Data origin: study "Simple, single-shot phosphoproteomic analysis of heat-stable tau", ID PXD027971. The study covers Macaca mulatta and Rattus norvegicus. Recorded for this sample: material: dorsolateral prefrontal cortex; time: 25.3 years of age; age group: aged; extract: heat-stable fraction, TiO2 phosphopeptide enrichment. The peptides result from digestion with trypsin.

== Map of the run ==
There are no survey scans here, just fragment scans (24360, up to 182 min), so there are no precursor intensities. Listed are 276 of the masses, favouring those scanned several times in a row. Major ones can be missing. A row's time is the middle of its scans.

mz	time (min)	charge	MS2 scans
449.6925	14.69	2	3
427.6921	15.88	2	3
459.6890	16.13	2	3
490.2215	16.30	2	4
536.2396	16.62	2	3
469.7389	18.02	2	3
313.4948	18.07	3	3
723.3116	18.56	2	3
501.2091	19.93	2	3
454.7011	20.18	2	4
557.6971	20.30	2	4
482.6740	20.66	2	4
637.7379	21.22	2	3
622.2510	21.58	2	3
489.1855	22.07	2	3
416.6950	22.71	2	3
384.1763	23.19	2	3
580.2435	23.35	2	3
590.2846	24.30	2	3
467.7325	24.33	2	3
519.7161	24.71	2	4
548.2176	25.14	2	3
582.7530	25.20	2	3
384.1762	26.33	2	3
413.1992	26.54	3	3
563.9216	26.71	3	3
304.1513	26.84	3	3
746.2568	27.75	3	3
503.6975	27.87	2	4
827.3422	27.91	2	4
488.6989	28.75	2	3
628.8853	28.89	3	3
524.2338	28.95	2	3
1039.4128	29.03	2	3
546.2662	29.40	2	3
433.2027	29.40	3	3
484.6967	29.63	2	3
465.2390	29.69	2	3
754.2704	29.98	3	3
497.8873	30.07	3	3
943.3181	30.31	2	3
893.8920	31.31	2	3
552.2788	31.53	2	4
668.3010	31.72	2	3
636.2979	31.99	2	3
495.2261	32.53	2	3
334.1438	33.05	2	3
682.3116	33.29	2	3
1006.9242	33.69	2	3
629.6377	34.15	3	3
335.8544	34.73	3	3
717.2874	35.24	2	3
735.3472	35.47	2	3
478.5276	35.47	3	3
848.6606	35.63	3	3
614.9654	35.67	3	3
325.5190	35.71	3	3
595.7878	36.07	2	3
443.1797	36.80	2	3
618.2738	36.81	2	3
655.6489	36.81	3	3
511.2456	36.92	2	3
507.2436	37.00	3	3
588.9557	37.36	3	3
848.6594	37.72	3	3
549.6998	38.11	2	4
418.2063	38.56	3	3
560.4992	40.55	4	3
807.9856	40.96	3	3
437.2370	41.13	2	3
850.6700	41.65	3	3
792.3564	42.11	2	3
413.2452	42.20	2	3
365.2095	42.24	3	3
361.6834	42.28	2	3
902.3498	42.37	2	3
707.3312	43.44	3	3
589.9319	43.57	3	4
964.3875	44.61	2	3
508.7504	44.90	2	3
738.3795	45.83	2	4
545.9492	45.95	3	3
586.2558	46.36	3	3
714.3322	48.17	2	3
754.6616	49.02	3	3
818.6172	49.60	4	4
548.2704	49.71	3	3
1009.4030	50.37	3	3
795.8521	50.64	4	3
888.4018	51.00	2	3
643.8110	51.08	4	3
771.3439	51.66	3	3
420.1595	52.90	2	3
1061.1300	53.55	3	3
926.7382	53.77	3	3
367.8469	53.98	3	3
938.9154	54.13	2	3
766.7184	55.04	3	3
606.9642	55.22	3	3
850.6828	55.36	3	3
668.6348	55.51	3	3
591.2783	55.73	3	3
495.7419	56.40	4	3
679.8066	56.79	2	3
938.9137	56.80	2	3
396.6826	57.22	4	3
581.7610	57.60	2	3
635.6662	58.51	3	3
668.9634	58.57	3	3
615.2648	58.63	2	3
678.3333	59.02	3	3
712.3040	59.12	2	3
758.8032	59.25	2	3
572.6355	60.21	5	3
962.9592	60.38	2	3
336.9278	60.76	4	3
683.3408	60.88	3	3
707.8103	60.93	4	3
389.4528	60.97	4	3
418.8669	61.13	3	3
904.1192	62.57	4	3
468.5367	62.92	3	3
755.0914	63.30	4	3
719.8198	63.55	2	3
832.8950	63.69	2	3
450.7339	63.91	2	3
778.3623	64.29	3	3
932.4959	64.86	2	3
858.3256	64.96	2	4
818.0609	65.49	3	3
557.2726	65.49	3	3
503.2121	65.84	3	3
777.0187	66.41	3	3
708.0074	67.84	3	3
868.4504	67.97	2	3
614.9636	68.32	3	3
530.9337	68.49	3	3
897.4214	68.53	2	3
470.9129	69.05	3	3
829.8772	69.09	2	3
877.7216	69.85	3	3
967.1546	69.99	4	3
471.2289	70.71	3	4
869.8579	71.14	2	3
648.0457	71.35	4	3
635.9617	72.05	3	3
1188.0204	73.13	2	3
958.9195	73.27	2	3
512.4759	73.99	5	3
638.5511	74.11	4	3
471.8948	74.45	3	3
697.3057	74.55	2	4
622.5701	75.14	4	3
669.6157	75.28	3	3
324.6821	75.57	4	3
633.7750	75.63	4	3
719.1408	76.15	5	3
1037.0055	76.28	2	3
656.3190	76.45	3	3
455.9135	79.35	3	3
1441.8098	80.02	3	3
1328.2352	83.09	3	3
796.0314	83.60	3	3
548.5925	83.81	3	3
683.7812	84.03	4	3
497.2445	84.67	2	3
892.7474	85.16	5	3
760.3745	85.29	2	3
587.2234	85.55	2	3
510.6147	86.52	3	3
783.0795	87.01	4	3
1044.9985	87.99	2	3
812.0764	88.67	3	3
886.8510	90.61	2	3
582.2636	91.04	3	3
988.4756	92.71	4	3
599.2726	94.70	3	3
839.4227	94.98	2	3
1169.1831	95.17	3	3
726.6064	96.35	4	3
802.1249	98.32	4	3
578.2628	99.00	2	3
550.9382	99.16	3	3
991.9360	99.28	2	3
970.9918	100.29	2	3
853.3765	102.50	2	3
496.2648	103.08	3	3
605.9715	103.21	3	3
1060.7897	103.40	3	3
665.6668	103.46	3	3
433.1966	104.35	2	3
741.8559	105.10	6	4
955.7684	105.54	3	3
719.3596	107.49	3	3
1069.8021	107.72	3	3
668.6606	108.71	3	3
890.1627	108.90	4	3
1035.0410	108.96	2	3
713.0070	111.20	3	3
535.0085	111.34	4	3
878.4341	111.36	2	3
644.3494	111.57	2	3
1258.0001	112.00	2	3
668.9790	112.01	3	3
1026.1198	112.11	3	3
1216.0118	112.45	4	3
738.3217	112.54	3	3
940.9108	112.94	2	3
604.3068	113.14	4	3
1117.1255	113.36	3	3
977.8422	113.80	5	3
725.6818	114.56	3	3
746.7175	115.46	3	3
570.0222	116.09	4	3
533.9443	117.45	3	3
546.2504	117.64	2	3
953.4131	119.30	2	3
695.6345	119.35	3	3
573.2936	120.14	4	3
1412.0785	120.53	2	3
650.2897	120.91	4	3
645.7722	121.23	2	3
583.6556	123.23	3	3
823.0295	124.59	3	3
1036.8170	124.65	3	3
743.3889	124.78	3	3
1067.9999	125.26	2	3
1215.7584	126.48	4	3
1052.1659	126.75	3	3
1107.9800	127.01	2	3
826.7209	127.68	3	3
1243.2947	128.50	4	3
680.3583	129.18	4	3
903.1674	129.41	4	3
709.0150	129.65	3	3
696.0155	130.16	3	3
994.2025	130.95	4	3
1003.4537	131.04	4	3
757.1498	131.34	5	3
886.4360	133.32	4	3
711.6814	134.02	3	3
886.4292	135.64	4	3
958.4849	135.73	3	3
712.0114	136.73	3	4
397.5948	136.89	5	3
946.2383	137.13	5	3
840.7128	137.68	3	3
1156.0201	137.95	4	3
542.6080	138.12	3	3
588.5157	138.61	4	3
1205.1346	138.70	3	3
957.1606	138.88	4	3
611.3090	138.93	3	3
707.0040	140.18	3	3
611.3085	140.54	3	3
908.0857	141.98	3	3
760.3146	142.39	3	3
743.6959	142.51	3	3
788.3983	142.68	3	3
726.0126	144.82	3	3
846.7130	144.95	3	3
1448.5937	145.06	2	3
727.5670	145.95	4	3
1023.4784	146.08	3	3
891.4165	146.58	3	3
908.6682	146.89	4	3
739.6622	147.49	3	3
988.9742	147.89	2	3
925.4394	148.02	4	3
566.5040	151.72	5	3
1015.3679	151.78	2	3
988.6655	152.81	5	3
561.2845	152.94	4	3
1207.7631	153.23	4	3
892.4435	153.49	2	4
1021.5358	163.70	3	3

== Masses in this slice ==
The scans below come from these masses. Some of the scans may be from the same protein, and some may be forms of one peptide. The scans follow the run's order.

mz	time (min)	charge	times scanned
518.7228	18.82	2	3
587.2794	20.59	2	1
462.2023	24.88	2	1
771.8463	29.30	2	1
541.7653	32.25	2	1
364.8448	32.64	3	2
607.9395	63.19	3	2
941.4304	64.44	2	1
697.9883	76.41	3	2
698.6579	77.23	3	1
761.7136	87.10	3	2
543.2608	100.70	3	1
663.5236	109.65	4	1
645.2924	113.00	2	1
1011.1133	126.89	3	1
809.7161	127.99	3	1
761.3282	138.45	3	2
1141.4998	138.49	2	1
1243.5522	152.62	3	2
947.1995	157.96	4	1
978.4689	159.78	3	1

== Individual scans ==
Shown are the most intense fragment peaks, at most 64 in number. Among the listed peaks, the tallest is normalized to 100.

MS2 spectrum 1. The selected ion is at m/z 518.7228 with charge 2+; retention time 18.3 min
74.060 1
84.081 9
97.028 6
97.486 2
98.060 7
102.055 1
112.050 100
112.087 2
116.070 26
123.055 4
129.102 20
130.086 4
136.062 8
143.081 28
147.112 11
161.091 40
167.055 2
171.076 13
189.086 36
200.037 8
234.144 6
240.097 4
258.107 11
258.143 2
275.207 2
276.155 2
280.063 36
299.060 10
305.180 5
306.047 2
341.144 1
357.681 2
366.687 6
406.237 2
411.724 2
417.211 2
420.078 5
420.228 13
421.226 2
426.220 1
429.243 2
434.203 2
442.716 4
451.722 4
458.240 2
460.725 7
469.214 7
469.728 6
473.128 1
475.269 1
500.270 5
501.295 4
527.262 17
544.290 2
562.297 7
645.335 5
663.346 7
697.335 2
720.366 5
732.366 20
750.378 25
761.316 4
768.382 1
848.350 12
Putative peptide: STSTSS[Phospho]MKK, moderate; or STSTS[Phospho]SMKK, very weak
Too few site-determining ions to place the modification firmly.
Fragment matches under the best match:
imm T: 74.060
imm K-NH3: 84.081
y1-H2O: 129.102
y1-NH3: 130.086
y1: 147.112
a2: 161.091
b2-H2O: 171.076
b2: 189.086
b3-H2O: 258.107
y2: 275.207
y8-H3PO4 2+: 426.220
parent-H3PO4 2+: 469.728
y4-H3PO4: 475.269
y5-H3PO4: 562.297
y6-H3PO4: 663.346
y7-H3PO4: 750.378
y6: 761.316
y7: 848.350

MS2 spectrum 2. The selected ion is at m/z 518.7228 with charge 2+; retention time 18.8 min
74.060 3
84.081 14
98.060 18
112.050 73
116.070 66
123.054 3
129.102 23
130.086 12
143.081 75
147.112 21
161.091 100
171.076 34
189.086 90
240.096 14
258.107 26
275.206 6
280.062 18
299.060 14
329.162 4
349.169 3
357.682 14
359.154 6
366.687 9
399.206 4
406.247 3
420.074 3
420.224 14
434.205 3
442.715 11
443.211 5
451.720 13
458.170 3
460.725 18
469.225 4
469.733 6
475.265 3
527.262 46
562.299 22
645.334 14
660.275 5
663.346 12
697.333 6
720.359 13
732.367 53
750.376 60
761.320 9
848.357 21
Putative peptide: STSTSS[Phospho]MKK, moderate; or STSTS[Phospho]SMKK, very weak
Too few site-determining ions to place the modification firmly.
Fragment matches under the best match:
imm T: 74.060
imm K-NH3: 84.081
y1-H2O: 129.102
y1-NH3: 130.086
y1: 147.112
a2: 161.091
b2-H2O: 171.076
b2: 189.086
b3-H2O: 258.107
y2: 275.206
b4-H2O: 359.154
y3: 406.247
parent-H3PO4 2+: 469.733
y4-H3PO4: 475.265
y5-H3PO4: 562.299
y5: 660.275
y6-H3PO4: 663.346
y7-H3PO4: 750.376
y6: 761.320
y7: 848.357

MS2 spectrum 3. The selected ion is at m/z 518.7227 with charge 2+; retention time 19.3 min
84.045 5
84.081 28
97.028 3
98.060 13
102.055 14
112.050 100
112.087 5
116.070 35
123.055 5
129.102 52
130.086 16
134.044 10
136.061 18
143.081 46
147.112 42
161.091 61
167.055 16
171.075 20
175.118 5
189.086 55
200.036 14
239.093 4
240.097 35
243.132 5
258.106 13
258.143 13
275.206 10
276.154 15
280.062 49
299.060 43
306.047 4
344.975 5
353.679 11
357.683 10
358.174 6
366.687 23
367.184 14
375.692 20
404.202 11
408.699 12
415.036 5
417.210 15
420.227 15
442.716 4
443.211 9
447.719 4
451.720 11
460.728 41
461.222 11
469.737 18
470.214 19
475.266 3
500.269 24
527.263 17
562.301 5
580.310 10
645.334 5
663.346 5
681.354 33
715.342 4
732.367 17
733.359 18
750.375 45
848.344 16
Putative peptide: STS[Phospho]TSSMKK, strong
Fragment matches:
imm K-NH3: 84.081
y1-H2O: 129.102
y1-NH3: 130.086
y1: 147.112
a2: 161.091
b2-H2O: 171.075
b2: 189.086
b3-H3PO4: 258.106
y2: 275.206
y7-H3PO4 2+: 375.692
y4-H2O: 475.266
y5-H2O: 562.301
y5: 580.310
y6-H2O: 663.346
y6: 681.354
y7-H3PO4: 750.375

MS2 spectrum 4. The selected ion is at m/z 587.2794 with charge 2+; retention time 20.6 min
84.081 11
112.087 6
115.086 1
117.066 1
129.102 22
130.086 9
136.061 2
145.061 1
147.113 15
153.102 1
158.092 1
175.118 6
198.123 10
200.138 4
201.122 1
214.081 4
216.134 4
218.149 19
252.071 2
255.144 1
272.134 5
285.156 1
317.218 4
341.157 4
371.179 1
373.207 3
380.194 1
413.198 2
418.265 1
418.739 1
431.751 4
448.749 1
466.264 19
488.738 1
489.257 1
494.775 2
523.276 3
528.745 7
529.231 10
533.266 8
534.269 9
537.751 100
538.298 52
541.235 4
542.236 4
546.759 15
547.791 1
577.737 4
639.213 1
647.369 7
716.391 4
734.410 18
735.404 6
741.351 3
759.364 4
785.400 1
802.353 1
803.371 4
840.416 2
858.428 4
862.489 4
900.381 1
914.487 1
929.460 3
Putative peptide: SGS[Phospho]KSTQTVAK, very strong
Fragment matches:
imm K-NH3: 84.081
a2: 117.066
y1-H2O: 129.102
y1-NH3: 130.086
b2: 145.061
y1: 147.113
y2-H2O: 200.138
y2-NH3: 201.122
b3-H3PO4: 214.081
y2: 218.149
y3: 317.218
y4: 418.265
y8 2+: 431.751
y9-H3PO4 2+: 466.264
y10-H3PO4 2+: 494.775
y6: 647.369
y7-H2O: 716.391
y7: 734.410
b8-H3PO4: 759.364
b9-H3PO4: 858.428
y8: 862.489
b10-H3PO4: 929.460

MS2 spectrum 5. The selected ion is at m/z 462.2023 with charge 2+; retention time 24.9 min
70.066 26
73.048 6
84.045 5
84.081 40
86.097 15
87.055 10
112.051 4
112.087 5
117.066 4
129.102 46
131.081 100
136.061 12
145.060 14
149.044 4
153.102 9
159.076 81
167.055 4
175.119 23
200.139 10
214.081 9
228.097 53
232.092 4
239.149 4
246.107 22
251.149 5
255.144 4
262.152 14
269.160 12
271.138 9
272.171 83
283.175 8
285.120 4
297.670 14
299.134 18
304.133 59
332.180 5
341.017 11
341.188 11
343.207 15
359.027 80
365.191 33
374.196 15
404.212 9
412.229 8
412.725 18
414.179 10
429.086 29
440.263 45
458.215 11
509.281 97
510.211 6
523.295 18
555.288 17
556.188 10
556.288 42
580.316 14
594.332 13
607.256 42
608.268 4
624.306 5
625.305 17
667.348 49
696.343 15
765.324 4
Putative peptide: SASAPAS[Phospho]PR, very strong
Fragment matches:
imm P: 70.066
imm R-NH3: 112.087
a2: 131.081
b2: 159.076
y1: 175.119
b3-H2O: 228.097
b3: 246.107
y2-NH3: 255.144
y2: 272.171
b4-H2O: 299.134
y5 2+: 304.133
y3-H3PO4: 341.188
y4-H3PO4: 412.229
y5-H3PO4: 509.281
y4: 510.211
y6-H3PO4: 580.316
y5: 607.256
y7-H3PO4: 667.348
y7: 765.324

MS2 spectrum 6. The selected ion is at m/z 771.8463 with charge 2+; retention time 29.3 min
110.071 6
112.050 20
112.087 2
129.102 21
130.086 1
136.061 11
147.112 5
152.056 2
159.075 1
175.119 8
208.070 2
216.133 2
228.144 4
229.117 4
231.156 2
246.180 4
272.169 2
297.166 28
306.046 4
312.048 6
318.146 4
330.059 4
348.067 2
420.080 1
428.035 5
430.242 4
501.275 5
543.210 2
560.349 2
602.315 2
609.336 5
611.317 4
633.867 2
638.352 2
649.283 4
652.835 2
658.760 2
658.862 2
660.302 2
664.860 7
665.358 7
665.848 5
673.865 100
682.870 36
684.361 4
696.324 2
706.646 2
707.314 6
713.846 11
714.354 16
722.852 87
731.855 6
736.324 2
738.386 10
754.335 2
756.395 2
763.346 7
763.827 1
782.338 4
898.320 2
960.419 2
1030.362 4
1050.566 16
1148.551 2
Putative peptide: RAS[Phospho]PSKPAS[Phospho]APASR, strong
Fragment matches:
imm R-NH3: 112.087
y1: 175.119
b2: 228.144
b3-H3PO4: 297.166
y4: 430.242
y5: 501.275
b6-H3PO4: 609.336
y12-H2O 2+: 649.283
b6: 707.314
parent-H3PO4 2+: 722.852
y8-H3PO4: 738.386
parent-NH3 2+: 763.346
y11-H3PO4: 1050.566
y11: 1148.551

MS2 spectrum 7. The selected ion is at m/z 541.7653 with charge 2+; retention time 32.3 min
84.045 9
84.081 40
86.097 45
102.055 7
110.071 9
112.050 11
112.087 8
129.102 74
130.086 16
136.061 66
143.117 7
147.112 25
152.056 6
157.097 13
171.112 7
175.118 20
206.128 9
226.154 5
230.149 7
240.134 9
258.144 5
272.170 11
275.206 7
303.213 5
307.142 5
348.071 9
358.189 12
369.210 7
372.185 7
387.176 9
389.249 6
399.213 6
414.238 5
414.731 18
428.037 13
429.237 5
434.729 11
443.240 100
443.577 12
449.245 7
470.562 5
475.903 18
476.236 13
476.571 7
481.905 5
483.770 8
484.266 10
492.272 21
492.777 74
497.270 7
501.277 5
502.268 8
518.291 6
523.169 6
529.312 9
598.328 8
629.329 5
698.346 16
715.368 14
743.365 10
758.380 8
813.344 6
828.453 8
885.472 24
Putative peptide: VGIS[Phospho]QENKK, very strong
Fragment matches:
imm E-H2O: 84.045
imm K-NH3: 84.081
imm L/I: 86.097
imm E: 102.055
a2: 129.102
y1-NH3: 130.086
internal-GI-CO: 143.117
y1: 147.112
b2: 157.097
internal-GI: 171.112
y2: 275.206
y6-H3PO4 2+: 358.189
internal-ENK: 372.185
y3: 389.249
y7-H3PO4 2+: 414.731
y8-H3PO4 2+: 443.240
parent-H3PO4 2+: 492.777
y4: 518.291
y6-H3PO4: 715.368
y6: 813.344
y7-H3PO4: 828.453
y8-H3PO4: 885.472

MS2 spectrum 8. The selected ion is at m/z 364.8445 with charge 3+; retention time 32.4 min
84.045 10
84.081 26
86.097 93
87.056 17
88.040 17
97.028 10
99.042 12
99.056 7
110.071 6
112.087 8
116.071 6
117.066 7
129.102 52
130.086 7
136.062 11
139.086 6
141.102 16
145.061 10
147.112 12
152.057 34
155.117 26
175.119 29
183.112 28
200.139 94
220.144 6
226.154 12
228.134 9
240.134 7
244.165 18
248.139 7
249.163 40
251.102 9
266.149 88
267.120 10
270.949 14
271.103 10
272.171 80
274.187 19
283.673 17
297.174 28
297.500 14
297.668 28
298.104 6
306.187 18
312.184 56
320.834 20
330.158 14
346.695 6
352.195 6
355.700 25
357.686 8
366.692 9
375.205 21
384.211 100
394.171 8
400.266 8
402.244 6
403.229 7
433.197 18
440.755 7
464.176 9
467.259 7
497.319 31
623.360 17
Putative peptide: NLGSGS[Phospho]PKPR, very strong
Fragment matches:
imm K-NH3: 84.081
imm L/I: 86.097
a1: 87.056
imm R-NH3: 112.087
internal-GS-CO: 117.066
internal-GS: 145.061
y1: 175.119
a2: 200.139
internal-PK: 226.154
b2: 228.134
y4 2+: 249.163
y2: 272.171
y5-H3PO4 2+: 283.673
y6-H3PO4 2+: 312.184
y7-H3PO4 2+: 355.700
y8-H3PO4 2+: 384.211
y3: 400.266
y8 2+: 433.197
y9-H3PO4 2+: 440.755
y4: 497.319
y6-H3PO4: 623.360

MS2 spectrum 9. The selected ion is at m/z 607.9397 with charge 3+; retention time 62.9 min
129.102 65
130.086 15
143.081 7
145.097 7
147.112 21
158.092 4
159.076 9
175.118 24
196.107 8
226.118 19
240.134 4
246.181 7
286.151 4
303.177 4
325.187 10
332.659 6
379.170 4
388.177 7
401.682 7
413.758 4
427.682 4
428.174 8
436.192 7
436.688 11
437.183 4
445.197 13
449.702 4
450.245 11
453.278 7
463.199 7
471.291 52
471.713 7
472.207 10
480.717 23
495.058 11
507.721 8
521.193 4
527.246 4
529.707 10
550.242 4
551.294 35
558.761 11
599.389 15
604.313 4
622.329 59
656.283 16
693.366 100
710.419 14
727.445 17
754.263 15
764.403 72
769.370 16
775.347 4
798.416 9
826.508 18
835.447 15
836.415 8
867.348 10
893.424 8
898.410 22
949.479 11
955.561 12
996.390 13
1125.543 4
Putative peptide: TGS[Phospho]QHGPQNAAAATFQR, strong; or T[Phospho]GSQHGPQNAAAATFQR, very weak
Too few site-determining ions to place the modification firmly.
Fragment matches under the best match:
internal-AA: 143.081
y1-NH3: 158.092
b2: 159.076
y1: 175.118
internal-PQ: 226.118
y2-NH3: 286.151
y2: 303.177
b8-H3PO4 2+: 388.177
b9-H3PO4 2+: 445.197
y3: 450.245
b10-H3PO4 2+: 480.717
b10-NH3 2+: 521.193
b10 2+: 529.707
y4: 551.294
y5-H2O: 604.313
y5: 622.329
y6: 693.366
y7: 764.403
b8-H3PO4: 775.347
y8: 835.447
y9: 949.479

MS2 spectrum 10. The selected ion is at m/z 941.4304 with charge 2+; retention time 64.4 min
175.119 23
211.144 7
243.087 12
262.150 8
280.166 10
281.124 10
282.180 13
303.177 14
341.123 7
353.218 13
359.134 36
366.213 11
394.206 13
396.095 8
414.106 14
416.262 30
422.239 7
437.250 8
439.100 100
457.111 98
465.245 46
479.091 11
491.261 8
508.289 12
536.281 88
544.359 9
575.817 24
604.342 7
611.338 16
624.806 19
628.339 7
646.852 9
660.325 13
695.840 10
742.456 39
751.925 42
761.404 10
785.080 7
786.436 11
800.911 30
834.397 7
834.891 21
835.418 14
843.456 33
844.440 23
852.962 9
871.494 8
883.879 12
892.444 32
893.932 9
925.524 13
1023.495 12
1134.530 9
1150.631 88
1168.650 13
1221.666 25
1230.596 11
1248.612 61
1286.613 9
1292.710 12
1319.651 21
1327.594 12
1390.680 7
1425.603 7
Putative peptide: GGS[Phospho]PLAAPQGGS[Phospho]PTKLQR, strong
Fragment matches:
y1: 175.119
internal-PL: 211.144
b4-H3PO4: 281.124
internal-PLA: 282.180
y2: 303.177
internal-PLAA: 353.218
b5-H3PO4: 394.206
y3: 416.262
b6-H3PO4: 465.245
b7-H3PO4: 536.281
y4: 544.359
y11-H3PO4 2+: 575.817
y12-H3PO4 2+: 611.338
y11 2+: 624.806
y13-H3PO4 2+: 646.852
y12 2+: 660.325
y13 2+: 695.840
y6: 742.456
y15-H3PO4 2+: 751.925
y15 2+: 800.911
y16-H3PO4 2+: 835.418
parent-H3PO4 2+: 892.444
y9-H3PO4: 925.524
y9: 1023.495
y10-NH3: 1134.530
y11-H3PO4: 1150.631
y12-H3PO4: 1221.666
y11-H2O: 1230.596
y11: 1248.612
y13-H3PO4: 1292.710
y12: 1319.651
y13: 1390.680

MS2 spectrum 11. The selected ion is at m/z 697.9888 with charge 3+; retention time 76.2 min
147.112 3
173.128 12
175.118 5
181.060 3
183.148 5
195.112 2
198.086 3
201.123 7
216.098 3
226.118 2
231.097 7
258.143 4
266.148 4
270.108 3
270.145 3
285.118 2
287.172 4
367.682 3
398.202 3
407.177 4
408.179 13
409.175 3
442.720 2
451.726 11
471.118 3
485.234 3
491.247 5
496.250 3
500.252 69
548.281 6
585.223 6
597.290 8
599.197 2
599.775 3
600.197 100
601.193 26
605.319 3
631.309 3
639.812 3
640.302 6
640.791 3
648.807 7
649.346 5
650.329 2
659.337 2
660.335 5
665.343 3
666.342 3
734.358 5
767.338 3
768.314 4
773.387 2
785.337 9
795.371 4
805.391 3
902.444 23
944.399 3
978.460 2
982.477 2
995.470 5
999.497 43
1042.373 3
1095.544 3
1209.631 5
Putative peptide: SLS[Phospho]QSQGDPLPPAHTGTYR, moderate; or SLSQS[Phospho]QGDPLPPAHTGTYR, very weak; or S[Phospho]LSQSQGDPLPPAHTGTYR, very weak
Too few site-determining ions to place the modification firmly.
Fragment matches under the best match:
a2: 173.128
y1: 175.118
internal-PP: 195.112
internal-QS-H2O: 198.086
b2: 201.123
internal-QS: 216.098
internal-PPA: 266.148
internal-GDP: 270.108
b3-H3PO4: 270.145
y6 2+: 367.682
b4-H3PO4: 398.202
y8-H2O 2+: 442.720
y8 2+: 451.726
b5-H3PO4: 485.234
y9-H2O 2+: 491.247
y4: 496.250
y9 2+: 500.252
y10-NH3 2+: 548.281
y11 2+: 605.319
y6: 734.358
b8-H3PO4: 785.337
y7: 805.391
y8: 902.444
y9-NH3: 982.477
b10-H3PO4: 995.470
y9: 999.497
y11: 1209.631

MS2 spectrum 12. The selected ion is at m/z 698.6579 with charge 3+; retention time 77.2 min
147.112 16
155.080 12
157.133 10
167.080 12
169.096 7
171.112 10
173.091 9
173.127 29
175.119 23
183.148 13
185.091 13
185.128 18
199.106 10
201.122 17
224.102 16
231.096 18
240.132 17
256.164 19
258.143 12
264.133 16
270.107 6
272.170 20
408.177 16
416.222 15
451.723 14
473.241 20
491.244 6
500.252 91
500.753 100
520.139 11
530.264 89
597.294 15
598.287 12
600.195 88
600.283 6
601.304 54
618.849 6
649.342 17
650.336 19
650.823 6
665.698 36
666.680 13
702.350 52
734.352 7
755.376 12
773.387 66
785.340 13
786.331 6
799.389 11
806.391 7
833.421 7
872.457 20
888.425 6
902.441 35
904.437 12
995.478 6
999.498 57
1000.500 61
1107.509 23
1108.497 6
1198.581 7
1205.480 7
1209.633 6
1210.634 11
Putative peptide: SLSQS[Phospho]QGDPLPPAHTGTYR via the M+2 peak, weak; or SLS[Phospho]QSQGDPLPPAHTGTYR via the M+2 peak, weak; or S[Phospho]LSQSQGDPLPPAHTGTYR via the M+2 peak, very weak
Too few site-determining ions to place the modification firmly.
Fragment matches under the best match:
a2: 173.127
y1: 175.119
b2: 201.122
internal-GDP: 270.107
y8 2+: 451.723
y9-H2O 2+: 491.244
y9 2+: 500.252
y9 2+ isotope: 500.753
y5: 597.294
y6: 734.352
y14 2+: 755.376
b8-H3PO4: 785.340
y8: 902.441
b10-H3PO4: 995.478
y9: 999.498
y9 isotope: 1000.500
y11: 1209.633
y11 isotope: 1210.634

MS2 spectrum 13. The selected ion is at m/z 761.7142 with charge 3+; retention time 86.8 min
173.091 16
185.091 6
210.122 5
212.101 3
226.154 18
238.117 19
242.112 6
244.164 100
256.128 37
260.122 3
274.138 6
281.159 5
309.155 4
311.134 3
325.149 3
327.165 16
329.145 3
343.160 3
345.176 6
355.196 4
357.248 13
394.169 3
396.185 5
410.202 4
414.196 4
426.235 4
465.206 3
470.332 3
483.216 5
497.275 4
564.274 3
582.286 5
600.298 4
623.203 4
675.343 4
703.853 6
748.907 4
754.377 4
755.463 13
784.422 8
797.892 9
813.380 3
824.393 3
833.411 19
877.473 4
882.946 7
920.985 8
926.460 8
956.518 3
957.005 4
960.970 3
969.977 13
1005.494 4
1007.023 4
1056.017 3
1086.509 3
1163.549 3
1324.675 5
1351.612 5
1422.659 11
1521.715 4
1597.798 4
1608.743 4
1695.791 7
Putative peptide: ATTASSVASTGPSSRS[Phospho]PSTLLPK, moderate; or ATTASSVASTGPSS[Phospho]RSPSTLLPK, very weak; or ATTASSVASTGPS[Phospho]SRSPSTLLPK, very weak
Too few site-determining ions to place the modification firmly.
Fragment matches under the best match:
b2: 173.091
internal-PS: 185.091
y2-H2O: 226.154
internal-GPS: 242.112
y2: 244.164
b3-H2O: 256.128
internal-TAS: 260.122
b3: 274.138
b4-H2O: 327.165
internal-GPSS: 329.145
internal-STGP: 343.160
b4: 345.176
y3: 357.248
b5-H2O: 414.196
y4: 470.332
b7-H2O: 600.298
y12 2+: 675.343
y13 2+: 703.853
y15-H3PO4 2+: 748.907
y14 2+: 754.377
y7: 755.463
y16-H3PO4 2+: 784.422
y15 2+: 797.892
y16 2+: 833.411
y18-H3PO4 2+: 877.473
y17 2+: 882.946
y19-H3PO4 2+: 920.985
y18 2+: 926.460
y19-H2O 2+: 960.970
y19 2+: 969.977
y20 2+: 1005.494
y21-H3PO4 2+: 1007.023
y21 2+: 1056.017

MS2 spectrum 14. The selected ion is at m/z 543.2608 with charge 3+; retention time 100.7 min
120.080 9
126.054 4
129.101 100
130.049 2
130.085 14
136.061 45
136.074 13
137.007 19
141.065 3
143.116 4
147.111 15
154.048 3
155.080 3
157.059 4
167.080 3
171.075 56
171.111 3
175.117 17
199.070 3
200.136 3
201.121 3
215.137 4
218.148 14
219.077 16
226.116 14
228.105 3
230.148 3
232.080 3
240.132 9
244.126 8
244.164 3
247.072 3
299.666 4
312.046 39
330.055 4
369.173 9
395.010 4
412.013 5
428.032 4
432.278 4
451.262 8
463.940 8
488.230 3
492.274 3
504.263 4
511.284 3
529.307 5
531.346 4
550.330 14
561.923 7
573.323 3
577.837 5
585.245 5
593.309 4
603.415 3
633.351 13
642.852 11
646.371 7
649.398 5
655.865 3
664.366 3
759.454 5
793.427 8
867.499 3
Putative peptide: DMES[Phospho]PTKLDVTLAK, strong; or DMESPT[Phospho]KLDVTLAK, very weak
Too few site-determining ions to place the modification firmly.
Fragment matches under the best match:
y1-H2O: 129.101
y1-NH3: 130.085
y1: 147.111
y2-H2O: 200.136
y2-NH3: 201.121
y2: 218.148
a2: 219.077
b2: 247.072
y4: 432.278
y5: 531.346
y11-H3PO4 2+: 577.837
y6: 646.371
y7: 759.454

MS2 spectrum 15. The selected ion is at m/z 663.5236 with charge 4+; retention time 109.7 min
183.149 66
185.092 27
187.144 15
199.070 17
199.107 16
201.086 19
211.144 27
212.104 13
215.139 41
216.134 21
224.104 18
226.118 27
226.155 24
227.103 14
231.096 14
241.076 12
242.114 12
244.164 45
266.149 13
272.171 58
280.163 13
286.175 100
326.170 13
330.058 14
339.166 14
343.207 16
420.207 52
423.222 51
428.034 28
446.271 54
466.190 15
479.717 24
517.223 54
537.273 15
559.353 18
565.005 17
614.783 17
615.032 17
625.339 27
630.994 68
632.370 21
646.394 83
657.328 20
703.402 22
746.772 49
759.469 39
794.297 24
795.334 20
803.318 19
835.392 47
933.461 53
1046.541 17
Putative peptide: none found

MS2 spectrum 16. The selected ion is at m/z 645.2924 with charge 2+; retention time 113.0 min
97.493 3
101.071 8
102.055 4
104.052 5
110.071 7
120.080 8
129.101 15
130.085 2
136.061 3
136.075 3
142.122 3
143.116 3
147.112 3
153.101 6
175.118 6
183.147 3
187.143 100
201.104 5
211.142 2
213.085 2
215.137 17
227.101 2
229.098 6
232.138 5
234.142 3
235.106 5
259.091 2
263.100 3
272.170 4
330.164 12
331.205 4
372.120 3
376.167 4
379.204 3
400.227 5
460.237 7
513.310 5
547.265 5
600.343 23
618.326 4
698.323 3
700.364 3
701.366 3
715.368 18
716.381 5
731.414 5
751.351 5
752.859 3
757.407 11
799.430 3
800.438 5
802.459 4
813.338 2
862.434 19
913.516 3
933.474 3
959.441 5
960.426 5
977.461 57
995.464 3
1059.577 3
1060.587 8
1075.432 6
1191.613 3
Putative peptide: TIDFDSLS[Phospho]VGR, very strong
Fragment matches:
imm F: 120.080
y1: 175.118
a2: 187.143
b2: 215.137
y2: 232.138
internal-DF-CO: 235.106
internal-DF: 263.100
b3: 330.164
y3: 331.205
y4-H3PO4: 400.227
y5-H3PO4: 513.310
y6-H3PO4: 600.343
y6: 698.323
y7-H3PO4: 715.368
y7: 813.338
y8-H3PO4: 862.434
y8: 960.426
y9-H3PO4: 977.461
y9: 1075.432

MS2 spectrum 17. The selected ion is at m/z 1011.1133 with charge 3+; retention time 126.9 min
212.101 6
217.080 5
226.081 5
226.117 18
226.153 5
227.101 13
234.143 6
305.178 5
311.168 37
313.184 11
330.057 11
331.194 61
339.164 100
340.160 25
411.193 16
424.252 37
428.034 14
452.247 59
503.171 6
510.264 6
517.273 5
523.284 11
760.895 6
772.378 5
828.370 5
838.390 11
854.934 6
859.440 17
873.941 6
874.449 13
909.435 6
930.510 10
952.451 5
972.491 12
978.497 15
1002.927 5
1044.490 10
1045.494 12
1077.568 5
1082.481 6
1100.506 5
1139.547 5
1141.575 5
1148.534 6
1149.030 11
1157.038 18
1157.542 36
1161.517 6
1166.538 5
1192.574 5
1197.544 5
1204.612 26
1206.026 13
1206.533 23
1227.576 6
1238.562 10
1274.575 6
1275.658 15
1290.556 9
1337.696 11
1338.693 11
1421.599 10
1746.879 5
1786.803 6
Putative peptide: [Gln->pyro-Glu]-QNLLAPQNAVS[Phospho]S[Phospho]EETNDFKQETLPSK, weak; or [Gln->pyro-Glu]-QNLLAPQNAVS[Phospho]SEET[Phospho]NDFKQETLPSK, very weak; or [Gln->pyro-Glu]-QNLLAPQNAVSS[Phospho]EET[Phospho]NDFKQETLPSK, very weak
Too few site-determining ions to place the modification firmly.
Fragment matches under the best match:
b2: 226.081
y2: 234.143
a3: 311.168
y3-H2O: 313.184
y3: 331.194
b3: 339.164
internal-PQN: 340.160
internal-APQN: 411.193
a4: 424.252
b4: 452.247
internal-PQNAV: 510.264
b5: 523.284
y8: 930.510
y21-H3PO4 2+: 1206.026
y21-H3PO4 2+ isotope: 1206.533

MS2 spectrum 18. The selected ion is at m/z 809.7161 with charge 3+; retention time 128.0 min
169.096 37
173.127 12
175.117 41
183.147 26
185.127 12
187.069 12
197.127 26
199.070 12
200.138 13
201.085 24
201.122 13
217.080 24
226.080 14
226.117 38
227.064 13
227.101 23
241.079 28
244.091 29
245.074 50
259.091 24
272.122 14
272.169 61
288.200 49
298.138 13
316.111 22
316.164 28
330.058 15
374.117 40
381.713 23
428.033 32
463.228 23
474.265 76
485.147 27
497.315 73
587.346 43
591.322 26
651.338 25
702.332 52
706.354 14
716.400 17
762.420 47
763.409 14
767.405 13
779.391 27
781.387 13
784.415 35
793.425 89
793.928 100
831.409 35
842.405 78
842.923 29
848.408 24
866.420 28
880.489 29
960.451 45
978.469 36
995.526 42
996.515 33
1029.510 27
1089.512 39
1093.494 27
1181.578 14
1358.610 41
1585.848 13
Compared with scan 8, the neutral mass is about 1334.61 Da heavier. The peaks in common include scan 8's y1, y2 and y4.
Putative peptide: AAEDEEVPAFFKN[Deamidated]LGSGS[Phospho]PKPR, strong
Fragment matches:
y1: 175.117
b3: 272.122
y2: 272.169
internal-AED: 316.111
internal-PAF: 316.164
internal-EDE: 374.117
internal-PAFF: 463.228
y4: 497.315
internal-PAFFK: 591.322
internal-PAFFKN[Deamidated]: 706.354
y8-H3PO4: 767.405
y15-H3PO4 2+: 793.425
y15-H3PO4 2+ isotope: 793.928
y15 2+: 842.405
y9-H3PO4: 880.489
y9-H2O: 960.451
y9: 978.469
y10-H3PO4: 995.526
y19-H3PO4 2+: 1029.510
y10: 1093.494
y15-H3PO4: 1585.848

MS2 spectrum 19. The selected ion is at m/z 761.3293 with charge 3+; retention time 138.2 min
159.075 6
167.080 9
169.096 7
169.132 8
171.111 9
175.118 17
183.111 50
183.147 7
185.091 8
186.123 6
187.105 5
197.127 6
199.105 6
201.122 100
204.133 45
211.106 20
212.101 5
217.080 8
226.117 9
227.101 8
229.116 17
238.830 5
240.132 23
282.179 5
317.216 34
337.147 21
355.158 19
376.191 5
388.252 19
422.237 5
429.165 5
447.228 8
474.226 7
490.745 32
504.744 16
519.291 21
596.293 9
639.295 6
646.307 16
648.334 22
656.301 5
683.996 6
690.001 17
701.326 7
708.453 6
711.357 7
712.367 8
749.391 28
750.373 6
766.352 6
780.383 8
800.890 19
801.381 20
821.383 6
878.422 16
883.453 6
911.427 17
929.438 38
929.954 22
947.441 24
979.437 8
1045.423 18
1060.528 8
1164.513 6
Putative peptide: EVGSLKDMS[Phospho]PLS[Phospho]ETEMALGK, strong; or EVGS[Phospho]LKDMSPLS[Phospho]ETEMALGK, very weak
Too few site-determining ions to place the modification firmly.
Fragment matches under the best match:
internal-LG: 171.111
y2-H2O: 186.123
y2-NH3: 187.105
a2: 201.122
y2: 204.133
b2-H2O: 211.106
b2: 229.116
y3: 317.216
b4-H2O: 355.158
y4: 388.252
y9-H3PO4 2+: 474.226
y5: 519.291
y6: 648.334
b7-H2O: 711.357
y8: 878.422
b9-H3PO4: 929.438
y9-H3PO4: 947.441
y9: 1045.423
y10-H3PO4: 1060.528

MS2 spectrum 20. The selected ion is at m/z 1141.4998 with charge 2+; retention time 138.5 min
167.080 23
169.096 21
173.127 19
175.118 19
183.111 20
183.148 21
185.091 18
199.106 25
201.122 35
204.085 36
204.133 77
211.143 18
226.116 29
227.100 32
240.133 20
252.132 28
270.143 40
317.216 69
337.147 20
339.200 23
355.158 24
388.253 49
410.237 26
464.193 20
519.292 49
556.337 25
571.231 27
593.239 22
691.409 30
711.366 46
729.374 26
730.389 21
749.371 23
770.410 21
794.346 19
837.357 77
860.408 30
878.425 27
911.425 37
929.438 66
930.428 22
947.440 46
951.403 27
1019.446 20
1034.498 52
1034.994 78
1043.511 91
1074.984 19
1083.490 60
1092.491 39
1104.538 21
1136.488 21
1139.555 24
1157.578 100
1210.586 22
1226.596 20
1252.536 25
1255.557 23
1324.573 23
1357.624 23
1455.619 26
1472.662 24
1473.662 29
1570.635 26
Same neutral mass as scan 19, in a different charge state and at about the same time. The peaks in common include scan 19's y2, y3, y4, y5 and y8.
Putative peptide: EVGSLKDMS[Phospho]PLS[Phospho]ETEMALGK, strong
Fragment matches:
a2: 201.122
y2: 204.133
y3: 317.216
b4-H2O: 355.158
y4: 388.253
y5: 519.292
b7-H2O: 711.366
b7: 729.374
b8: 860.408
y8: 878.425
b9-H3PO4: 929.438
y9-H3PO4: 947.440
b19-H3PO4 2+: 1019.446
parent-H3PO4 2+: 1092.491
y11-H3PO4: 1157.578
y11: 1255.557
y12-H3PO4: 1324.573
y13-H3PO4: 1455.619
y14-H3PO4: 1570.635

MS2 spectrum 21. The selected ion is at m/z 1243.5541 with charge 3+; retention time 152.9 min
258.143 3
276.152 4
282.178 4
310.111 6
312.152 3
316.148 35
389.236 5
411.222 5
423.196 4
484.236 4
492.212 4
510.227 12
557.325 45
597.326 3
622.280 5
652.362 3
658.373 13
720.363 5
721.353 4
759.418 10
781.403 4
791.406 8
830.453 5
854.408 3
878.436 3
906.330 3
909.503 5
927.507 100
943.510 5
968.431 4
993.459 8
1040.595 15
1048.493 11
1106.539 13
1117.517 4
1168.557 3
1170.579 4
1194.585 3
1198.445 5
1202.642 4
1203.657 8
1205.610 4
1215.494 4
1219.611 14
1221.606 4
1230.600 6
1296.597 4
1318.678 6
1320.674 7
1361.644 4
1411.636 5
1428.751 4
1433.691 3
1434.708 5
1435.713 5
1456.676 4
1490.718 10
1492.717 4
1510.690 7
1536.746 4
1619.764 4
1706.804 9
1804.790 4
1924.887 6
Putative peptide: GISEDSHLESLQDVGQSAAPTFMIS[Phospho]PETVTGMGEK, strong
Fragment matches:
b3: 258.143
y2: 276.152
y3-NH3: 316.148
y6: 622.280
y7: 721.353
b9: 968.431
y10: 1048.493
y11-H3PO4: 1117.517
b11: 1168.557
y11: 1215.494
y12-H3PO4: 1230.600
b12: 1296.597
y13-H3PO4: 1361.644
b13: 1411.636
b14-H2O: 1492.717
b14: 1510.690
y16-H3PO4: 1706.804
y16: 1804.790
b19: 1924.887

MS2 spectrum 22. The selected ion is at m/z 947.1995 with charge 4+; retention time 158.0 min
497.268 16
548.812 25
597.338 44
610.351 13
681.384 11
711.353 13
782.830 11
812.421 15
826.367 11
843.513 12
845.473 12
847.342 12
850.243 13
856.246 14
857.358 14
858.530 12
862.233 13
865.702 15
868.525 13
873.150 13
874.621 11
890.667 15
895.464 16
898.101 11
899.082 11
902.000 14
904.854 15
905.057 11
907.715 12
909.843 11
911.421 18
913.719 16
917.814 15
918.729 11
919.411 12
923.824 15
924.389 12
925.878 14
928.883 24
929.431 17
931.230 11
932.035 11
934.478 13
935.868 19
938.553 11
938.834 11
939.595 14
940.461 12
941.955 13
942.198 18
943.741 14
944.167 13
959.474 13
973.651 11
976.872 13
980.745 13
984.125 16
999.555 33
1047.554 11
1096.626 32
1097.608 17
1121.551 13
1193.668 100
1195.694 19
Putative peptide: EVGSLKDMS[Phospho]PLSETEMALGKDLT[Phospho]PPPETEVALIK, weak; or EVGS[Phospho]LKDMSPLSETEMALGKDLT[Phospho]PPPETEVALIK, very weak; or EVGSLKDMS[Phospho]PLS[Phospho]ETEMALGKDLTPPPETEVALIK, very weak
Too few site-determining ions to place the modification firmly.
Fragment matches under the best match:
y10 2+: 548.812
y11 2+: 597.338
y16-H3PO4 2+: 845.473
b9-H3PO4: 929.431
y9: 999.555
y10: 1096.626
y11: 1193.668

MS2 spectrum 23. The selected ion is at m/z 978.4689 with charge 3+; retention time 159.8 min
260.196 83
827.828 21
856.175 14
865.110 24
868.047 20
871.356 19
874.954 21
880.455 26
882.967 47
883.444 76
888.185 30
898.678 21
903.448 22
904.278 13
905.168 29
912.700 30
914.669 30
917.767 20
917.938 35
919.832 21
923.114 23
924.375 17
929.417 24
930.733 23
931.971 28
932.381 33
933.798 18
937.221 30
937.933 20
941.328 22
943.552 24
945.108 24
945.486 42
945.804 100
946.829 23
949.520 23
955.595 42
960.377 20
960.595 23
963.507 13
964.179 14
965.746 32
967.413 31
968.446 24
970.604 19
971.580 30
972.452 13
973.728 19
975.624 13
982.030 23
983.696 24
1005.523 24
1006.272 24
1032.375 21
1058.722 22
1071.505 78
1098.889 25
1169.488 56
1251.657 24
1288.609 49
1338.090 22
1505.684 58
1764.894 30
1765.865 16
Putative peptide: RGS[Phospho]GDTSSLIDPDTSLSELRDIYDLK, weak
Fragment matches:
y2: 260.196
y15 2+: 882.967
y16-NH3 2+: 931.971
parent-H3PO4 3+: 945.804
parent-H2O 3+: 972.452
b11-H3PO4: 1071.505
b11: 1169.488
y10: 1251.657
b24-H3PO4 2+: 1288.609
y15: 1764.894

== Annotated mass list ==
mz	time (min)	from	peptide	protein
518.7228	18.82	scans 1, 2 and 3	STS[Phospho]TSSMKK	MAP4
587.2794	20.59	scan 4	SGS[Phospho]KSTQTVAK	MAP4
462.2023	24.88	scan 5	SASAPAS[Phospho]PR	CTNND2
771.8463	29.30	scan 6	RAS[Phospho]PSKPAS[Phospho]APASR	MAP4
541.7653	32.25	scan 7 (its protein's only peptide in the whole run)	VGIS[Phospho]QENKK	PSME3IP1 (rests on one peptide)
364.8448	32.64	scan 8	NLGSGS[Phospho]PKPR	DPYSL2
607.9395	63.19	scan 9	TGS[Phospho]QHGPQNAAAATFQR (site uncertain)	CTNND2
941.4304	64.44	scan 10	GGS[Phospho]PLAAPQGGS[Phospho]PTKLQR	CTNND2
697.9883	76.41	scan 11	SLS[Phospho]QSQGDPLPPAHTGTYR (site uncertain)	CTNND2
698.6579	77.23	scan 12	SLSQS[Phospho]QGDPLPPAHTGTYR via the M+2 peak (site uncertain)	CTNND2
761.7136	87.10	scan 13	ATTASSVASTGPSSRS[Phospho]PSTLLPK (site uncertain)	MAP4
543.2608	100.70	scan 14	DMES[Phospho]PTKLDVTLAK (site uncertain)	MAP4
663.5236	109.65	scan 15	unassigned	-
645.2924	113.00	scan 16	TIDFDSLS[Phospho]VGR	DPYSL2
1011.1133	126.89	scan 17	[Gln->pyro-Glu]-QNLLAPQNAVS[Phospho]S[Phospho]EETNDFKQETLPSK (only a guess)	SPP1, if the peptide is right
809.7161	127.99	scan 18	AAEDEEVPAFFKN[Deamidated]LGSGS[Phospho]PKPR	DPYSL2
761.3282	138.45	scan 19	EVGSLKDMS[Phospho]PLS[Phospho]ETEMALGK (site uncertain)	MAP4
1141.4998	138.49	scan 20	EVGSLKDMS[Phospho]PLS[Phospho]ETEMALGK	MAP4
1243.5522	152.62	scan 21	GISEDSHLESLQDVGQSAAPTFMIS[Phospho]PETVTGMGEK	MAP4
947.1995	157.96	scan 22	EVGSLKDMS[Phospho]PLSETEMALGKDLT[Phospho]PPPETEVALIK (only a guess)	MAP4, if the peptide is right
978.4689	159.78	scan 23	RGS[Phospho]GDTSSLIDPDTSLSELRDIYDLK (uncertain)	Leucine-rich repeat flightless-interacting protein 2 (A0A8J8XWJ0), if the peptide is right

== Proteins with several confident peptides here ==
- Scans 1, 2, 3, 4, 6, 13, 14, 19, 20 and 21: 7 peptides of Microtubule-associated protein (MAP4, F7BEU8). These scans cover residues 286-299, 482-501, 583-617, 1913-1960 and 1991-1999 of its 2279 residues. Scan 22 may belong here too.
- Scans 5, 9, 10, 11 and 12: 4 peptides of Catenin delta 2 (CTNND2, F7F975). These scans cover residues 266-283, 437-455, 473-489 and 1096-1104 of its 1251 residues.
- Scans 8, 16 and 18: 3 peptides of Dihydropyrimidinase-related protein 2 (DPYSL2, A0A1D5Q0K5). These scans cover residues 10-31 and 49-59 of its 681 residues.